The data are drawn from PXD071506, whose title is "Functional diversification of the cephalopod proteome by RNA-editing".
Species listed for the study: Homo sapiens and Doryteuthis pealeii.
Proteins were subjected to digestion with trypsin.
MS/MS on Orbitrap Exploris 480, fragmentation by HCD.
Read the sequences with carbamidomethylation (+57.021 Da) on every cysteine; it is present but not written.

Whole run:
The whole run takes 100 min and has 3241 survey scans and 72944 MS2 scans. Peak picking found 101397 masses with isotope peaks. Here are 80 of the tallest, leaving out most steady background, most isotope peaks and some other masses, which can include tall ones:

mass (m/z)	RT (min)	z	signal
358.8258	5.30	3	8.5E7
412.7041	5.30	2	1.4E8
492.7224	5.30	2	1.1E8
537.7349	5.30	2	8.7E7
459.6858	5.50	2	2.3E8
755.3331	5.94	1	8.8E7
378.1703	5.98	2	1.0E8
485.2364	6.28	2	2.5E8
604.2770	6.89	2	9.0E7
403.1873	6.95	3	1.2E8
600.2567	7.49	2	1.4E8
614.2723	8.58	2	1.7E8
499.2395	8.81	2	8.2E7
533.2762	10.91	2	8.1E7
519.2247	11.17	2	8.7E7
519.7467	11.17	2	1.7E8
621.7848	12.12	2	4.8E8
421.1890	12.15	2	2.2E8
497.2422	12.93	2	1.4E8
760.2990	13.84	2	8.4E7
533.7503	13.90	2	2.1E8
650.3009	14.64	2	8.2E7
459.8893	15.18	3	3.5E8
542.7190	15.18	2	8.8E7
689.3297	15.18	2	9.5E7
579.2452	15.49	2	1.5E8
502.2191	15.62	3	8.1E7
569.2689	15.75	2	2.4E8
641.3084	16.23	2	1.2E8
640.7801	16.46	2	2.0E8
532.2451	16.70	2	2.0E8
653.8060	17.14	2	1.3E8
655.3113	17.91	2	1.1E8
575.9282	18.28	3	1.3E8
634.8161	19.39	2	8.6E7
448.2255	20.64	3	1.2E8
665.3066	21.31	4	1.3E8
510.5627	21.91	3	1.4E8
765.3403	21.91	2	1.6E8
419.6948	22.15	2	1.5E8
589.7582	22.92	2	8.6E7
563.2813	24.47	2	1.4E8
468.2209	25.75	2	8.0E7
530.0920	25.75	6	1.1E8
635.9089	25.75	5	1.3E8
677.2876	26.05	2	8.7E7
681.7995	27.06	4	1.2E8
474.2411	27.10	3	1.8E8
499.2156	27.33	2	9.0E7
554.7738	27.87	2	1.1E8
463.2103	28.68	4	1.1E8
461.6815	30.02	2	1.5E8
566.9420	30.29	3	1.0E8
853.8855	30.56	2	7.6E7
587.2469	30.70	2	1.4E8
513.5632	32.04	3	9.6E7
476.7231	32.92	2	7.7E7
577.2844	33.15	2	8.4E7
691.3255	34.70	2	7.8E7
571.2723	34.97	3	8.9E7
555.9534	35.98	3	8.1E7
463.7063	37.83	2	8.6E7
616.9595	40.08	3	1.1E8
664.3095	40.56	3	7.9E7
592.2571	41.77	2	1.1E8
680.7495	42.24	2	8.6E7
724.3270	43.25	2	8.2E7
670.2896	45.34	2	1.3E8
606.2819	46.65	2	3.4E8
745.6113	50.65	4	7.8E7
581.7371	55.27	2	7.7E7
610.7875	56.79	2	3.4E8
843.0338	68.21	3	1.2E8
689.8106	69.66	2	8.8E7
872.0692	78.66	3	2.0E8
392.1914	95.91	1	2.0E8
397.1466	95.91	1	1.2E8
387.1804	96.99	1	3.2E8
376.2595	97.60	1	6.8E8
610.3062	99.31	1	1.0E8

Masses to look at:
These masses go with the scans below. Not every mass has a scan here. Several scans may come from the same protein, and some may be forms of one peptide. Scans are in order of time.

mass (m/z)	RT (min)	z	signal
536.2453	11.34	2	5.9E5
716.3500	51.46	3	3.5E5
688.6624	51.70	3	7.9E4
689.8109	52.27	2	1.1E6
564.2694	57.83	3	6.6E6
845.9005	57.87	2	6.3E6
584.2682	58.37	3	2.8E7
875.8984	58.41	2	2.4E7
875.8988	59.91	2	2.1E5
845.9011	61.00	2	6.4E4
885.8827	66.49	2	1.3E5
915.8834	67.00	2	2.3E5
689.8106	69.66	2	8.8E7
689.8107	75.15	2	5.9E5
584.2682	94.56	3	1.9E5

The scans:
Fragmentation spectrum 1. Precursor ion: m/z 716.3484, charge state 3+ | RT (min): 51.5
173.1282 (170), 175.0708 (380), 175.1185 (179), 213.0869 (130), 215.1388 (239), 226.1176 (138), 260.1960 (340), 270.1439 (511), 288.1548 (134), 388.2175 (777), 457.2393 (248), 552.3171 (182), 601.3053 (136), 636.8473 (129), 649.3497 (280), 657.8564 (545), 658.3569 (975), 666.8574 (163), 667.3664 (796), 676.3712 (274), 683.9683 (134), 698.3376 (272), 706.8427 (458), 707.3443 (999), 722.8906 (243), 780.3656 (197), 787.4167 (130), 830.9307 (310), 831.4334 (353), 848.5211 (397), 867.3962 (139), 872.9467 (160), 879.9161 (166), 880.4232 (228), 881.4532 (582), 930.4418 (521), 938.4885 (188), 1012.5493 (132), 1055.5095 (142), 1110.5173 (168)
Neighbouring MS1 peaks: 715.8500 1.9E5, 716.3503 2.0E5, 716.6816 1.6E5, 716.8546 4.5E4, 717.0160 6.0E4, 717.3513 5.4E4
Proposed peptide: SSITSETAFIDKSPKS(ph)PGSK [fairly high, 95%]
From: Neurofilament protein (NF220, Q25388, Doryteuthis pealeii)
Labelled peaks: y4 = 388.2175, y17-98^2+ = 881.4532, y17^2+ = 930.4418, b3-18 = 270.1439, b2 = 175.0708, y16-98^2+ M+1 = 831.4334, y16-98^2+ = 830.9307, y5-98 = 457.2393, y14-98^2+ = 722.8906, int(IT) = 215.1388, y16^2+ M+1 = 880.4232, y7 = 780.3656, y10 = 1110.5173, y16^2+ = 879.9161, y8 = 867.3962, b3 = 288.1548, y10-98 = 1012.5493, y15-98^2+ = 787.4167, y12-98^2+ = 636.8473

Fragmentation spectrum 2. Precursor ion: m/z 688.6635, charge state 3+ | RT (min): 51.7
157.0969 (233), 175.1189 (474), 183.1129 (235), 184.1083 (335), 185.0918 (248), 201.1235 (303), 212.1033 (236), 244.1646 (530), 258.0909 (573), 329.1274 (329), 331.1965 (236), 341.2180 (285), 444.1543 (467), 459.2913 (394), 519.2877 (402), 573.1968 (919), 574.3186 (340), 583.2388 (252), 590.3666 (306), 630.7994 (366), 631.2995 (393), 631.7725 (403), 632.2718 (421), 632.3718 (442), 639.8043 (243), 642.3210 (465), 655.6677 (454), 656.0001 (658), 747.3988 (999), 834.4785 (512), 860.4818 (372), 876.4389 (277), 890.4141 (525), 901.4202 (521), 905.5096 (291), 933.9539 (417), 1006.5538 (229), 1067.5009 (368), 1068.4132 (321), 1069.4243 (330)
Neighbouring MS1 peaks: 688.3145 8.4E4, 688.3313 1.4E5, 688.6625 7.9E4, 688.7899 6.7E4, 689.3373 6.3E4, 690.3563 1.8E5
Proposed peptide: S(ph)ERSSITSETAFIDKSPK at M+1 [low, 45%]; or SERSS(ph)ITSETAFIDKSPK at M+1 [very low, 25%]; or SERS(ph)SITSETAFIDKSPK at M+1 [very low, 15%]; or SERSSIT(ph)SETAFIDKSPK at M+1 [very low, 5%]
Too few site-determining ions to place the modification firmly.
From: Neurofilament protein (NF220, Q25388, Doryteuthis pealeii)
Labelled peaks (top candidate): precursor-98^3+ M+1 = 656.0001, y2 = 244.1646, b6-98 = 642.3210, precursor-98^3+ = 655.6677, y4 = 459.2913, y5 = 574.3186, y8 = 905.5096, b12-98^2+ = 639.8043, y3 = 331.1965, y3-18^2+ = 157.0969, y9 = 1006.5538

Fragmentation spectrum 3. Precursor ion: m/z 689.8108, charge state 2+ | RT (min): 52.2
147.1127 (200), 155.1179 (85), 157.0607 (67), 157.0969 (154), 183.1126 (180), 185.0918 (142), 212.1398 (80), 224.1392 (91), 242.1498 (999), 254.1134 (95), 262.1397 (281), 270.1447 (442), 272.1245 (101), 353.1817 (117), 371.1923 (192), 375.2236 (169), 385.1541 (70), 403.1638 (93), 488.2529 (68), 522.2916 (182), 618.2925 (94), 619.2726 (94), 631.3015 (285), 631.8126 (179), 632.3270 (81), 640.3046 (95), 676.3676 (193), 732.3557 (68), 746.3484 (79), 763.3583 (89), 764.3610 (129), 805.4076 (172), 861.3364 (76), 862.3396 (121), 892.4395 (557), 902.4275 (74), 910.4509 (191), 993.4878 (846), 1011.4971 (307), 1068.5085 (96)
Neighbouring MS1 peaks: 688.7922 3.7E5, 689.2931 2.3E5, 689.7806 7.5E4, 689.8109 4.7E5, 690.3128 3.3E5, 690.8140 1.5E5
Proposed peptide: SSITSET(ph)AFIDK [very low, 35%]; or SS(ph)ITSETAFIDK [very low, 35%]; or S(ph)SITSETAFIDK [very low, 20%]
Too few site-determining ions to place the modification firmly.
From: Neurofilament protein (NF220, Q25388, Doryteuthis pealeii)
Labelled peaks (top candidate): y9-98 = 993.4878, y8-98 = 892.4395, b3-18 = 270.1447, y2 = 262.1397, y1 = 147.1127, y6-98 = 676.3676, b4-18 = 371.1923, y4 = 522.2916, y7-98 = 805.4076, y3 = 375.2236, b2-18 = 157.0607

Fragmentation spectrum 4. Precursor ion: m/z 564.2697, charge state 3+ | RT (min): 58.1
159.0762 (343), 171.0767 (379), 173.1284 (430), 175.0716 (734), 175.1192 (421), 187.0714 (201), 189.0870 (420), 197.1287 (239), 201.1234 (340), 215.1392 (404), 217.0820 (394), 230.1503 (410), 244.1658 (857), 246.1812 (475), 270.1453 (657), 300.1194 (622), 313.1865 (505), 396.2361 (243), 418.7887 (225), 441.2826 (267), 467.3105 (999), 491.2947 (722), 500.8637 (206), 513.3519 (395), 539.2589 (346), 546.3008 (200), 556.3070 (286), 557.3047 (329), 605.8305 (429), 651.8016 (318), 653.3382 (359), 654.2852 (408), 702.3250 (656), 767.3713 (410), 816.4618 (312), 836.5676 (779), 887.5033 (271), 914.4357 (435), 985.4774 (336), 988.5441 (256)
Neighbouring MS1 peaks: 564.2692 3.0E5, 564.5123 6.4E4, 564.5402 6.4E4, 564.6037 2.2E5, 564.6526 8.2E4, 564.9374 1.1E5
Relative to scan 1, this peptide measures about 456.24 Da lighter. Shared peaks include scan 1's b2. Shifted by that mass, divided by the ion's charge: scan 1's y10 to 654.2852 (y5 here), y16^2+ to 651.8016 (y11^2+ here), y17^2+ to 702.3250 (y12^2+ here).
Proposed peptide: SSITSETAFIDKS(ph)PK [high, 99%]
From: Neurofilament protein (NF220, Q25388, Doryteuthis pealeii)
Labelled peaks: y2 = 244.1658, b2 = 175.0716, b3-18 = 270.1453, y12^2+ = 702.3250, y3-98 = 313.1865, y7 = 914.4357, int(SI-28) = 173.1284, int(TS) = 189.0870, y6 = 767.3713, y5 = 654.2852, int(IT) = 215.1392, int(SE) = 217.0820, int(TS-18) = 171.0767, y12-98^2+ = 653.3382, y4 = 539.2589, int(SI) = 201.1234, y8 = 985.4774, y11^2+ = 651.8016, y7-98 = 816.4618, y5-98 = 556.3070, y8-98 = 887.5033, y4-98 = 441.2826, y9-98 = 988.5441, int(IT-18) = 197.1287

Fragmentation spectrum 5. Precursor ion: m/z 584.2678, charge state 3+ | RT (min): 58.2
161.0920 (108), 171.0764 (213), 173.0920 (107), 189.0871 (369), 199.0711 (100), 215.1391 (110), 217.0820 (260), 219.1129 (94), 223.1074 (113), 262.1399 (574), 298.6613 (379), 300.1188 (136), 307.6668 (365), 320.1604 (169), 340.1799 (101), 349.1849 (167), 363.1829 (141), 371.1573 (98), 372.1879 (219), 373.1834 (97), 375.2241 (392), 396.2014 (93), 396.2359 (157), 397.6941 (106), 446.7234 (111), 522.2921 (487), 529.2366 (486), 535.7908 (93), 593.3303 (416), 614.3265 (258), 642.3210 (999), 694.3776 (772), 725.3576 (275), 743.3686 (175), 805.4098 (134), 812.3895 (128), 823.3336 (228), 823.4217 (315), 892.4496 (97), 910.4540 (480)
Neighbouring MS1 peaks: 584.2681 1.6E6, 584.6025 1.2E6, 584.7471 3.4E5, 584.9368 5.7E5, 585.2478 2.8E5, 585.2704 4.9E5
Proposed peptide: SERSS(ph)ITSETAFIDK [low, 60%]; or SERS(ph)SITSETAFIDK [very low, 35%]
Too few site-determining ions to place the modification firmly.
From: Neurofilament protein (NF220, Q25388, Doryteuthis pealeii)
Labelled peaks (top candidate): b6-98 = 642.3210, y6 = 694.3776, y2 = 262.1399, y4 = 522.2921, b5-98 = 529.2366, y8 = 910.4540, y5 = 593.3303, y3 = 375.2241, a2 = 189.0871, y7 = 823.4217, b2 = 217.0820, b7-18 = 823.3336, b7-98^2+ = 372.1879, b7-98 = 743.3686, int(TAF) = 320.1604, y7-18 = 805.4098, y8-18^2+ = 446.7234, int(IT) = 215.1391, int(TA) = 173.0920, b2-18 = 199.0711, b3 = 373.1834, y8-18 = 892.4496, int(AF) = 219.1129

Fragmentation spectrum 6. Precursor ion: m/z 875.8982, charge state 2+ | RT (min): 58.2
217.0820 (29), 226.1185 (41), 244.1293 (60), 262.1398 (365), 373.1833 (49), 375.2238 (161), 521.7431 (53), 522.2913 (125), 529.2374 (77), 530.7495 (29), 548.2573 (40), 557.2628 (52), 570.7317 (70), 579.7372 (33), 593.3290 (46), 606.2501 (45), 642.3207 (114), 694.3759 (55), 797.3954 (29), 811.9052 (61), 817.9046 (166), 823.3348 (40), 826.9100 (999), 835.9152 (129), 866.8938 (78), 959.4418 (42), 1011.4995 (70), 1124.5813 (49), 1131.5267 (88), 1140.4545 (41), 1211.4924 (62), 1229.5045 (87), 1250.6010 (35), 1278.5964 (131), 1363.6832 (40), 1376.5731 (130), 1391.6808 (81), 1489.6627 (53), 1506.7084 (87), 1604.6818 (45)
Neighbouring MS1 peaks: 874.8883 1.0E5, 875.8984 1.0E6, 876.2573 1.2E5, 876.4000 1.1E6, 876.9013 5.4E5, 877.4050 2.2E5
Proposed peptide: SERSS(ph)ITSETAFIDK [low, 55%]; or SERS(ph)SITSETAFIDK [low, 40%]
Too few site-determining ions to place the modification firmly.
From: Neurofilament protein (NF220, Q25388, Doryteuthis pealeii)
Labelled peaks (top candidate): precursor-98^2+ = 826.9100, y2 = 262.1398, y3 = 375.2238, b12-98 = 1278.5964, b12 = 1376.5731, y4 = 522.2913, b6-98 = 642.3207, b11-98 = 1131.5267, b11 = 1229.5045, b14-98 = 1506.7084, b13-98 = 1391.6808, precursor-18^2+ = 866.8938, b5-98 = 529.2374, b10-18^2+ = 570.7317, y9 = 1011.4995, b11-18 = 1211.4924, y2-18 = 244.1293, y6 = 694.3759, b13 = 1489.6627, b3 = 373.1833, y10 = 1124.5813, y5 = 593.3290, b14 = 1604.6818, b11-18^2+ = 606.2501, b9-98 = 959.4418, b10-18 = 1140.4545, b7-18 = 823.3348, b10^2+ = 579.7372, b10-98^2+ = 530.7495, b2 = 217.0820

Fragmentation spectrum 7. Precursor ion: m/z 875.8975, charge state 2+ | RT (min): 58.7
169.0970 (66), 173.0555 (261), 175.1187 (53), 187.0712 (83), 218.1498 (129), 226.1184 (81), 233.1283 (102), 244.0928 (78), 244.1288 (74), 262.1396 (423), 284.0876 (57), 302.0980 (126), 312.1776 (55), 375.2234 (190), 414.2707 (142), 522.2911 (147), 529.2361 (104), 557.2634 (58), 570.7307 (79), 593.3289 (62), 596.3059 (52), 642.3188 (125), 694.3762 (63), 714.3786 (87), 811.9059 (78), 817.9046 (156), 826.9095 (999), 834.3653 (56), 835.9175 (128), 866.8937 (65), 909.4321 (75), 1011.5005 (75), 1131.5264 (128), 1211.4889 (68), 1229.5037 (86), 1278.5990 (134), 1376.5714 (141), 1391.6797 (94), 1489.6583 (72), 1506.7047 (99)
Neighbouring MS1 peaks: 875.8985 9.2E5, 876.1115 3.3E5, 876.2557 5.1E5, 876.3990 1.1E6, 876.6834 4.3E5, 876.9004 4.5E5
Proposed peptide: SERSS(ph)ITSETAFIDK [low, 45%]; or SERS(ph)SITSETAFIDK [very low, 35%]; or S(ph)ERSSITSETAFIDK [very low, 15%]
Too few site-determining ions to place the modification firmly.
From: Neurofilament protein (NF220, Q25388, Doryteuthis pealeii)
Labelled peaks (top candidate): precursor-98^2+ = 826.9095, y2 = 262.1396, y3 = 375.2234, y4 = 522.2911, b12 = 1376.5714, b12-98 = 1278.5990, b11-98 = 1131.5264, b6-98 = 642.3188, b5-98 = 529.2361, b14-98 = 1506.7047, b13-98 = 1391.6797, b11 = 1229.5037, b10-18^2+ = 570.7307, y9 = 1011.5005, y2-18 = 244.1288, b13 = 1489.6583, b11-18 = 1211.4889, precursor-18^2+ = 866.8937, y6 = 694.3762, y5 = 593.3289

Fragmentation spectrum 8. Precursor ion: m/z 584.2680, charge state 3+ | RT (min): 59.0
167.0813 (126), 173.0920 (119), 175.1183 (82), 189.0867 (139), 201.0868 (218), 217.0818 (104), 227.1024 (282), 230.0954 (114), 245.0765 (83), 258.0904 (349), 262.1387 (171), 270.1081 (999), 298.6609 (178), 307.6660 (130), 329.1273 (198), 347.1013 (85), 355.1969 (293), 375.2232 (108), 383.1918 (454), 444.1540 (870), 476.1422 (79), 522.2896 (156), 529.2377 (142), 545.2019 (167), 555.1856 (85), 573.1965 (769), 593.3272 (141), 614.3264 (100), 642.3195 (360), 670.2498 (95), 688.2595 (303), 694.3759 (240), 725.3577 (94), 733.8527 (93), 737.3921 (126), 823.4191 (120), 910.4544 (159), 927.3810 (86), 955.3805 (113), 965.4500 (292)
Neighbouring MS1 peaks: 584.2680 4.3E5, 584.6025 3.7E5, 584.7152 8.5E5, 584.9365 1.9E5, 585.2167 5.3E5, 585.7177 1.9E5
Proposed peptide: SERSS(ph)ITSETAFIDK [low, 50%]; or SERS(ph)SITSETAFIDK [very low, 30%]; or S(ph)ERSSITSETAFIDK [very low, 10%]
Too few site-determining ions to place the modification firmly.
From: Neurofilament protein (NF220, Q25388, Doryteuthis pealeii)
Labelled peaks (top candidate): b6-98 = 642.3195, y6 = 694.3759, y2 = 262.1387, y8 = 910.4544, y4 = 522.2896, b5-98 = 529.2377, y5 = 593.3272, a2 = 189.0867, y7 = 823.4191, y3 = 375.2232, b2 = 217.0818

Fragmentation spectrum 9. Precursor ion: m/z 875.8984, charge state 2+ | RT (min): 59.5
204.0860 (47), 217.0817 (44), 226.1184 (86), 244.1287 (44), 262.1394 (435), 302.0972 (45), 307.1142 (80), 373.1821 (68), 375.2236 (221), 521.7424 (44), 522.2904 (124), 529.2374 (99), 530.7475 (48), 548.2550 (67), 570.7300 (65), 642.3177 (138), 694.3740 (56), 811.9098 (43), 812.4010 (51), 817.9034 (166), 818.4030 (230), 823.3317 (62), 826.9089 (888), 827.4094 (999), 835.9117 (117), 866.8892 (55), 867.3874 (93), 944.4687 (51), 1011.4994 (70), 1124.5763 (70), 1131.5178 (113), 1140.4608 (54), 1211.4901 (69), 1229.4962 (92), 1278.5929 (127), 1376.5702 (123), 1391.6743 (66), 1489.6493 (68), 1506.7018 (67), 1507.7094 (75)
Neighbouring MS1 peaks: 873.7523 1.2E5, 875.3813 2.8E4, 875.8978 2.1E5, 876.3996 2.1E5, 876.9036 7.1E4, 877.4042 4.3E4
Proposed peptide: SERSS(ph)ITSETAFIDK [low, 55%]; or SERS(ph)SITSETAFIDK [low, 40%]
Too few site-determining ions to place the modification firmly.
From: Neurofilament protein (NF220, Q25388, Doryteuthis pealeii)
Labelled peaks (top candidate): precursor-98^2+ M+1 = 827.4094, precursor-98^2+ = 826.9089, y2 = 262.1394, y3 = 375.2236, b6-98 = 642.3177, b12-98 = 1278.5929, y4 = 522.2904, b12 = 1376.5702, b11-98 = 1131.5178, b5-98 = 529.2374, precursor-17^2+ = 867.3874, b11 = 1229.4962, b14-98 M+1 = 1507.7094, y10 = 1124.5763, y9 = 1011.4994, b11-18 = 1211.4901, b13 = 1489.6493, b3 = 373.1821, b14-98 = 1506.7018, b13-98 = 1391.6743, b10-18^2+ = 570.7300, b7-18 = 823.3317, y6 = 694.3740, precursor-18^2+ = 866.8892, b10-18 = 1140.4608, b10-98^2+ = 530.7475, y2-18 = 244.1287, b2 = 217.0817

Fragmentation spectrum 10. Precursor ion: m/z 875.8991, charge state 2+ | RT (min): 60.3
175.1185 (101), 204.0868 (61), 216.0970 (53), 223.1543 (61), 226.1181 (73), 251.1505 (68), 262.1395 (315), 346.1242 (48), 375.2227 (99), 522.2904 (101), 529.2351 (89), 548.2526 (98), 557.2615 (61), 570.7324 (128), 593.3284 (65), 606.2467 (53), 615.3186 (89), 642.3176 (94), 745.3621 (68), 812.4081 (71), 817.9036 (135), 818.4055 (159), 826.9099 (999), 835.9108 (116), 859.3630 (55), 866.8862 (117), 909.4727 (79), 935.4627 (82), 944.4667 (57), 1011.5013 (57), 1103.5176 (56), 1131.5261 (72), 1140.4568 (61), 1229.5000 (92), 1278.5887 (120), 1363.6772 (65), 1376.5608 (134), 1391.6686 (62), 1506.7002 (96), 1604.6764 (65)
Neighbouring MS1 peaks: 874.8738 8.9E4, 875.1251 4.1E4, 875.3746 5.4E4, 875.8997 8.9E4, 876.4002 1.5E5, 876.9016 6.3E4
Proposed peptide: SERSS(ph)ITSETAFIDK [low, 40%]; or SERS(ph)SITSETAFIDK [very low, 30%]; or S(ph)ERSSITSETAFIDK [very low, 25%]
Too few site-determining ions to place the modification firmly.
From: Neurofilament protein (NF220, Q25388, Doryteuthis pealeii)
Labelled peaks (top candidate): precursor-98^2+ = 826.9099, y2 = 262.1395, b12 = 1376.5608, b10-18^2+ = 570.7324, b12-98 = 1278.5887, precursor-18^2+ = 866.8862, y4 = 522.2904, y3 = 375.2227, b14-98 = 1506.7002, b6-98 = 642.3176, b11 = 1229.5000, b5-98 = 529.2351, b11-98 = 1131.5261, y5 = 593.3284, b14 = 1604.6764, b13-98 = 1391.6686, b10-18 = 1140.4568, y9 = 1011.5013, b11-18^2+ = 606.2467

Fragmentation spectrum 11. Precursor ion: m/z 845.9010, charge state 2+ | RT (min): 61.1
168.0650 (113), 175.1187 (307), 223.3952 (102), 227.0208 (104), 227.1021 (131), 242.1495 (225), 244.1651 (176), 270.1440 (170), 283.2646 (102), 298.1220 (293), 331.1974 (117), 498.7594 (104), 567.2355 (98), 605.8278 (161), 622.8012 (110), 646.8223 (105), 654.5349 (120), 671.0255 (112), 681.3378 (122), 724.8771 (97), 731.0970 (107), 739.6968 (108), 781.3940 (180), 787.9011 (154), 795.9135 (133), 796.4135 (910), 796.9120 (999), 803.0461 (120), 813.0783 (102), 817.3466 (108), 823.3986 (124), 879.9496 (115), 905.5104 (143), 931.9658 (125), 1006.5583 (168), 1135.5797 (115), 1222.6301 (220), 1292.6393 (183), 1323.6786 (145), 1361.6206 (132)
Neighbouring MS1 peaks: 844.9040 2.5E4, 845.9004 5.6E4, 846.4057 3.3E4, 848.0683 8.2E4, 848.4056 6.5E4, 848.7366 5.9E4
Proposed peptide: S(ph)SITSETAFIDKSPK [medium, 80%]; or SS(ph)ITSETAFIDKSPK [very low, 15%]
Too few site-determining ions to place the modification firmly.
From: Neurofilament protein (NF220, Q25388, Doryteuthis pealeii)
Labelled peaks (top candidate): precursor-98^2+ = 796.9120, y11 = 1222.6301, y2 = 244.1651, b3-98 = 270.1440, y9 = 1006.5583, y12 = 1323.6786, y8 = 905.5104, y3 = 331.1974

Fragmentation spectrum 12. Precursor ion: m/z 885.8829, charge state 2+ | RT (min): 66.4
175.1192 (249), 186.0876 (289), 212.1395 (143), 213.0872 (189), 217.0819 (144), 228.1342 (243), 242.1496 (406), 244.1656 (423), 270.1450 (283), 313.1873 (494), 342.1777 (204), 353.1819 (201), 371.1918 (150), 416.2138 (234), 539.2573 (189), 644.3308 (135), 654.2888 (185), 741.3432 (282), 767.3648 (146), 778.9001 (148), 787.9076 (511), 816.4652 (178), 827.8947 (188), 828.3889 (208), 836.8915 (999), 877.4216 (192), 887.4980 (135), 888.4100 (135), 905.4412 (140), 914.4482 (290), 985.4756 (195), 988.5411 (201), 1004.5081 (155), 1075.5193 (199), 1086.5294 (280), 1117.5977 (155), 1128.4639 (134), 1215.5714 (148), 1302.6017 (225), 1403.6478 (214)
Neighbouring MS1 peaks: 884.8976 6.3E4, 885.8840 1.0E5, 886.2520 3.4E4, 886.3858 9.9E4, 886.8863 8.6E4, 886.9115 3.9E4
Compared with scan 4, the neutral mass is about 79.96 Da heavier. Recurring here: that scan's y2, y4, y5, y6, y7 and y8.
Proposed peptide: SS(ph)ITSETAFIDKS(ph)PK [low, 55%]; or S(ph)SITSETAFIDKS(ph)PK [low, 45%]
Too few site-determining ions to place the modification firmly.
From: Neurofilament protein (NF220, Q25388, Doryteuthis pealeii)
Labelled peaks (top candidate): precursor-98^2+ = 836.8915, y3-98 = 313.1873, y2 = 244.1656, y7 = 914.4482, b3-98 = 270.1450, y9 = 1086.5294, y11 = 1302.6017, y12 = 1403.6478, y9-98 = 988.5411, y8 = 985.4756, y4 = 539.2573, y5 = 654.2888, y7-98 = 816.4652, y10-98 = 1117.5977, b4-98 = 371.1918, y10 = 1215.5714, y6 = 767.3648, int(SE) = 217.0819, y8-98 = 887.4980

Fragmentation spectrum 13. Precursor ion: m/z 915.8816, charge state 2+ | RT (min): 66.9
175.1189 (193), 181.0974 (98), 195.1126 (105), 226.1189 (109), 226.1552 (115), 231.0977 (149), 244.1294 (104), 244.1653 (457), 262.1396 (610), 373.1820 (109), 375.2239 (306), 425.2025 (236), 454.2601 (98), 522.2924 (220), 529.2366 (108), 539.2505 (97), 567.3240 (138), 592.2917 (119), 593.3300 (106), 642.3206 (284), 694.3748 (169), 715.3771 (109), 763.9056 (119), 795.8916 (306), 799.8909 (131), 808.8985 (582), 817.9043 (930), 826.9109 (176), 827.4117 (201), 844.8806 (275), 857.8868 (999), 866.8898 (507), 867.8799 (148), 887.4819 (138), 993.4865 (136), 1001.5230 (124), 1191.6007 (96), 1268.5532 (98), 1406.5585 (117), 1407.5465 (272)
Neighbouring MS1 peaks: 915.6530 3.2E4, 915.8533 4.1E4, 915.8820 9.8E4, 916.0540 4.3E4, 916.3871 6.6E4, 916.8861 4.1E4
Proposed peptide: SERSS(ph)ITS(ph)ETAFIDK [very low, 30%]; or SERS(ph)SITS(ph)ETAFIDK [very low, 30%]; or SERS(ph)SIT(ph)SETAFIDK [very low, 15%]; or SERSS(ph)IT(ph)SETAFIDK [very low, 15%]
Too few site-determining ions to place the modification firmly.
From: Neurofilament protein (NF220, Q25388, Doryteuthis pealeii)
Labelled peaks (top candidate): y2 = 262.1396, precursor-98^2+ = 866.8898, y3 = 375.2239, b6-98 = 642.3206, y4 = 522.2924, y6 = 694.3748, y9-98 = 993.4865, b3 = 373.1820, b5-98 = 529.2366, y5 = 593.3300, y2-18 = 244.1294

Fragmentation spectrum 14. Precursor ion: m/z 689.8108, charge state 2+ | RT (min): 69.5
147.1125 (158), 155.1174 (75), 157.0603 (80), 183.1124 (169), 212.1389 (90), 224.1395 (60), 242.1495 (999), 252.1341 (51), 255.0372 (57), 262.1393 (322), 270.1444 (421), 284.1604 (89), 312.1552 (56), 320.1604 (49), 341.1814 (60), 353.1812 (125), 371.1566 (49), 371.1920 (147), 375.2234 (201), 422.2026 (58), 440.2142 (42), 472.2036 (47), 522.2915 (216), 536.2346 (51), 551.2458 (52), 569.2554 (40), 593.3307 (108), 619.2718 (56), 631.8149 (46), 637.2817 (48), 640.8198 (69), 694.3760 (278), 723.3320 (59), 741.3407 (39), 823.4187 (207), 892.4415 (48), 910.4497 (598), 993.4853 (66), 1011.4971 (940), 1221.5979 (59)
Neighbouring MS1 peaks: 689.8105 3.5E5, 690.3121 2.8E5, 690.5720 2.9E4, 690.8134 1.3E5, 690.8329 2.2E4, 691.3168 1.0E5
Proposed peptide: SS(ph)ITSETAFIDK [medium, 65%]; or S(ph)SITSETAFIDK [very low, 30%]
Too few site-determining ions to place the modification firmly.
From: Neurofilament protein (NF220, Q25388, Doryteuthis pealeii)
Labelled peaks (top candidate): y9 = 1011.4971, y8 = 910.4497, b3-98 = 270.1444, y2 = 262.1393, y6 = 694.3760, y4 = 522.2915, y7 = 823.4187, y3 = 375.2234, y1 = 147.1125, b4-98 = 371.1920, y5 = 593.3307, b2-98 = 157.0603, precursor-98^2+ = 640.8198, y9-18 = 993.4853, b2 = 255.0372, int(TAF) = 320.1604, y11-18^2+ = 637.2817, y8-18 = 892.4415

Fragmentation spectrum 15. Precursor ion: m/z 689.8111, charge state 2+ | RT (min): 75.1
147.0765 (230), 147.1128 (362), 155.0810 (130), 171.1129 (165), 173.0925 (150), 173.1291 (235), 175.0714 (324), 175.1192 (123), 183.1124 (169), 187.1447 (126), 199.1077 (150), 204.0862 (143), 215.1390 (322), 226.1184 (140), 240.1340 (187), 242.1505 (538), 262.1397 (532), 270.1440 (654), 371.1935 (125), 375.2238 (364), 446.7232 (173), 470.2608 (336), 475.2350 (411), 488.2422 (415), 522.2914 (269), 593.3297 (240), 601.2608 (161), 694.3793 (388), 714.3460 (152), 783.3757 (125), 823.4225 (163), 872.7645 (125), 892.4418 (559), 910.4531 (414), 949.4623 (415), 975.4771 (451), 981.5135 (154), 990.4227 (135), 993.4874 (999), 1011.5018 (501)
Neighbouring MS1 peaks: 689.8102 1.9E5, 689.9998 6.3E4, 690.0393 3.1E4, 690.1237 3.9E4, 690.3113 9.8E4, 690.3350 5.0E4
Proposed peptide: SSITS(ph)ETAFIDK [medium, 75%]; or SS(ph)ITSETAFIDK [very low, 10%]; or S(ph)SITSETAFIDK [very low, 5%]
Too few site-determining ions to place the modification firmly.
From: Neurofilament protein (NF220, Q25388, Doryteuthis pealeii)
Labelled peaks (top candidate): y9-98 = 993.4874, b3-18 = 270.1440, y8-98 = 892.4418, y2 = 262.1397, y6 = 694.3793, y3 = 375.2238, y1 = 147.1128, b2 = 175.0714, int(IT) = 215.1390, y4 = 522.2914, y5 = 593.3297, a2 = 147.0765, y8-98^2+ = 446.7232, y7 = 823.4225, int(TA) = 173.0925, y8 = 990.4227, int(TA-18) = 155.0810, int(IT-28) = 187.1447, b4-18 = 371.1935

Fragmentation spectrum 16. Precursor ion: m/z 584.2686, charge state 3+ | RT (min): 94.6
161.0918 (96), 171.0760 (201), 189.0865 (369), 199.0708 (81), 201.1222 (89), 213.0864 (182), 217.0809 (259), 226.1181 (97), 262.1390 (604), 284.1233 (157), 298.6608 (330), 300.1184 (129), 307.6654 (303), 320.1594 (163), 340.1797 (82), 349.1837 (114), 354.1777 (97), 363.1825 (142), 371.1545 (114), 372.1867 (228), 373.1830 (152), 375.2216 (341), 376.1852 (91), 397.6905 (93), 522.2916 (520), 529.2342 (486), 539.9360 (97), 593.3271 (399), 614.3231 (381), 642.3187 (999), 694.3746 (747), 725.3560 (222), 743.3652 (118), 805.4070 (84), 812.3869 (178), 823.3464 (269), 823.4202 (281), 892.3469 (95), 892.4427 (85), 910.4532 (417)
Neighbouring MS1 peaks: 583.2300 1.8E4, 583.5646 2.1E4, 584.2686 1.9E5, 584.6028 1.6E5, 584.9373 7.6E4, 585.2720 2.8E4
Proposed peptide: SERSS(ph)ITSETAFIDK [low, 60%]; or SERS(ph)SITSETAFIDK [very low, 35%]
Too few site-determining ions to place the modification firmly.
From: Neurofilament protein (NF220, Q25388, Doryteuthis pealeii)
Labelled peaks (top candidate): b6-98 = 642.3187, y6 = 694.3746, y2 = 262.1390, y4 = 522.2916, b5-98 = 529.2342, y8 = 910.4532, y5 = 593.3271, a2 = 189.0865, y3 = 375.2216, y7 = 823.4202, b2 = 217.0809, b7-98^2+ = 372.1867, int(TAF) = 320.1594, b3 = 373.1830, b7-98 = 743.3652, int(FID) = 376.1852, y8-18 = 892.4427, y7-18 = 805.4070, b2-18 = 199.0708

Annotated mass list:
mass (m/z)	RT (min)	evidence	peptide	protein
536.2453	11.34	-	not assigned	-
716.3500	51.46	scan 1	SSITSETAFIDKSPKS(ph)PGSK	NF220
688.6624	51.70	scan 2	S(ph)ERSSITSETAFIDKSPK at M+1 (site uncertain)	NF220
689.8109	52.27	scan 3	SSITSET(ph)AFIDK (site uncertain)	NF220
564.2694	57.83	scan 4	SSITSETAFIDKS(ph)PK	NF220
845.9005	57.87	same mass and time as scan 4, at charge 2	SSITSETAFIDKS(ph)PK	NF220
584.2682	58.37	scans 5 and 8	SERSS(ph)ITSETAFIDK (site uncertain)	NF220
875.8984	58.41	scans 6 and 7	SERSS(ph)ITSETAFIDK (site uncertain)	NF220
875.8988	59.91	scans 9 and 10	SERSS(ph)ITSETAFIDK (site uncertain)	NF220
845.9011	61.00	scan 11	S(ph)SITSETAFIDKSPK (site uncertain)	NF220
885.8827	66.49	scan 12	SS(ph)ITSETAFIDKS(ph)PK (site uncertain)	NF220
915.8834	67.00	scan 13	SERSS(ph)ITS(ph)ETAFIDK (site uncertain)	NF220
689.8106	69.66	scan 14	SS(ph)ITSETAFIDK (site uncertain)	NF220
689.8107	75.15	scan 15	SSITS(ph)ETAFIDK (site uncertain)	NF220
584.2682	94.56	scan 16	SERSS(ph)ITSETAFIDK (site uncertain)	NF220

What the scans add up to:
- Scans 1, 2, 3, 4, 5, 6, 7, 8, 9, 10, 11, 12, 13, 14, 15 and 16: 5 peptides of Neurofilament protein (NF220, Q25388, Doryteuthis pealeii). These scans cover residues 630-652 of its 1200 residues.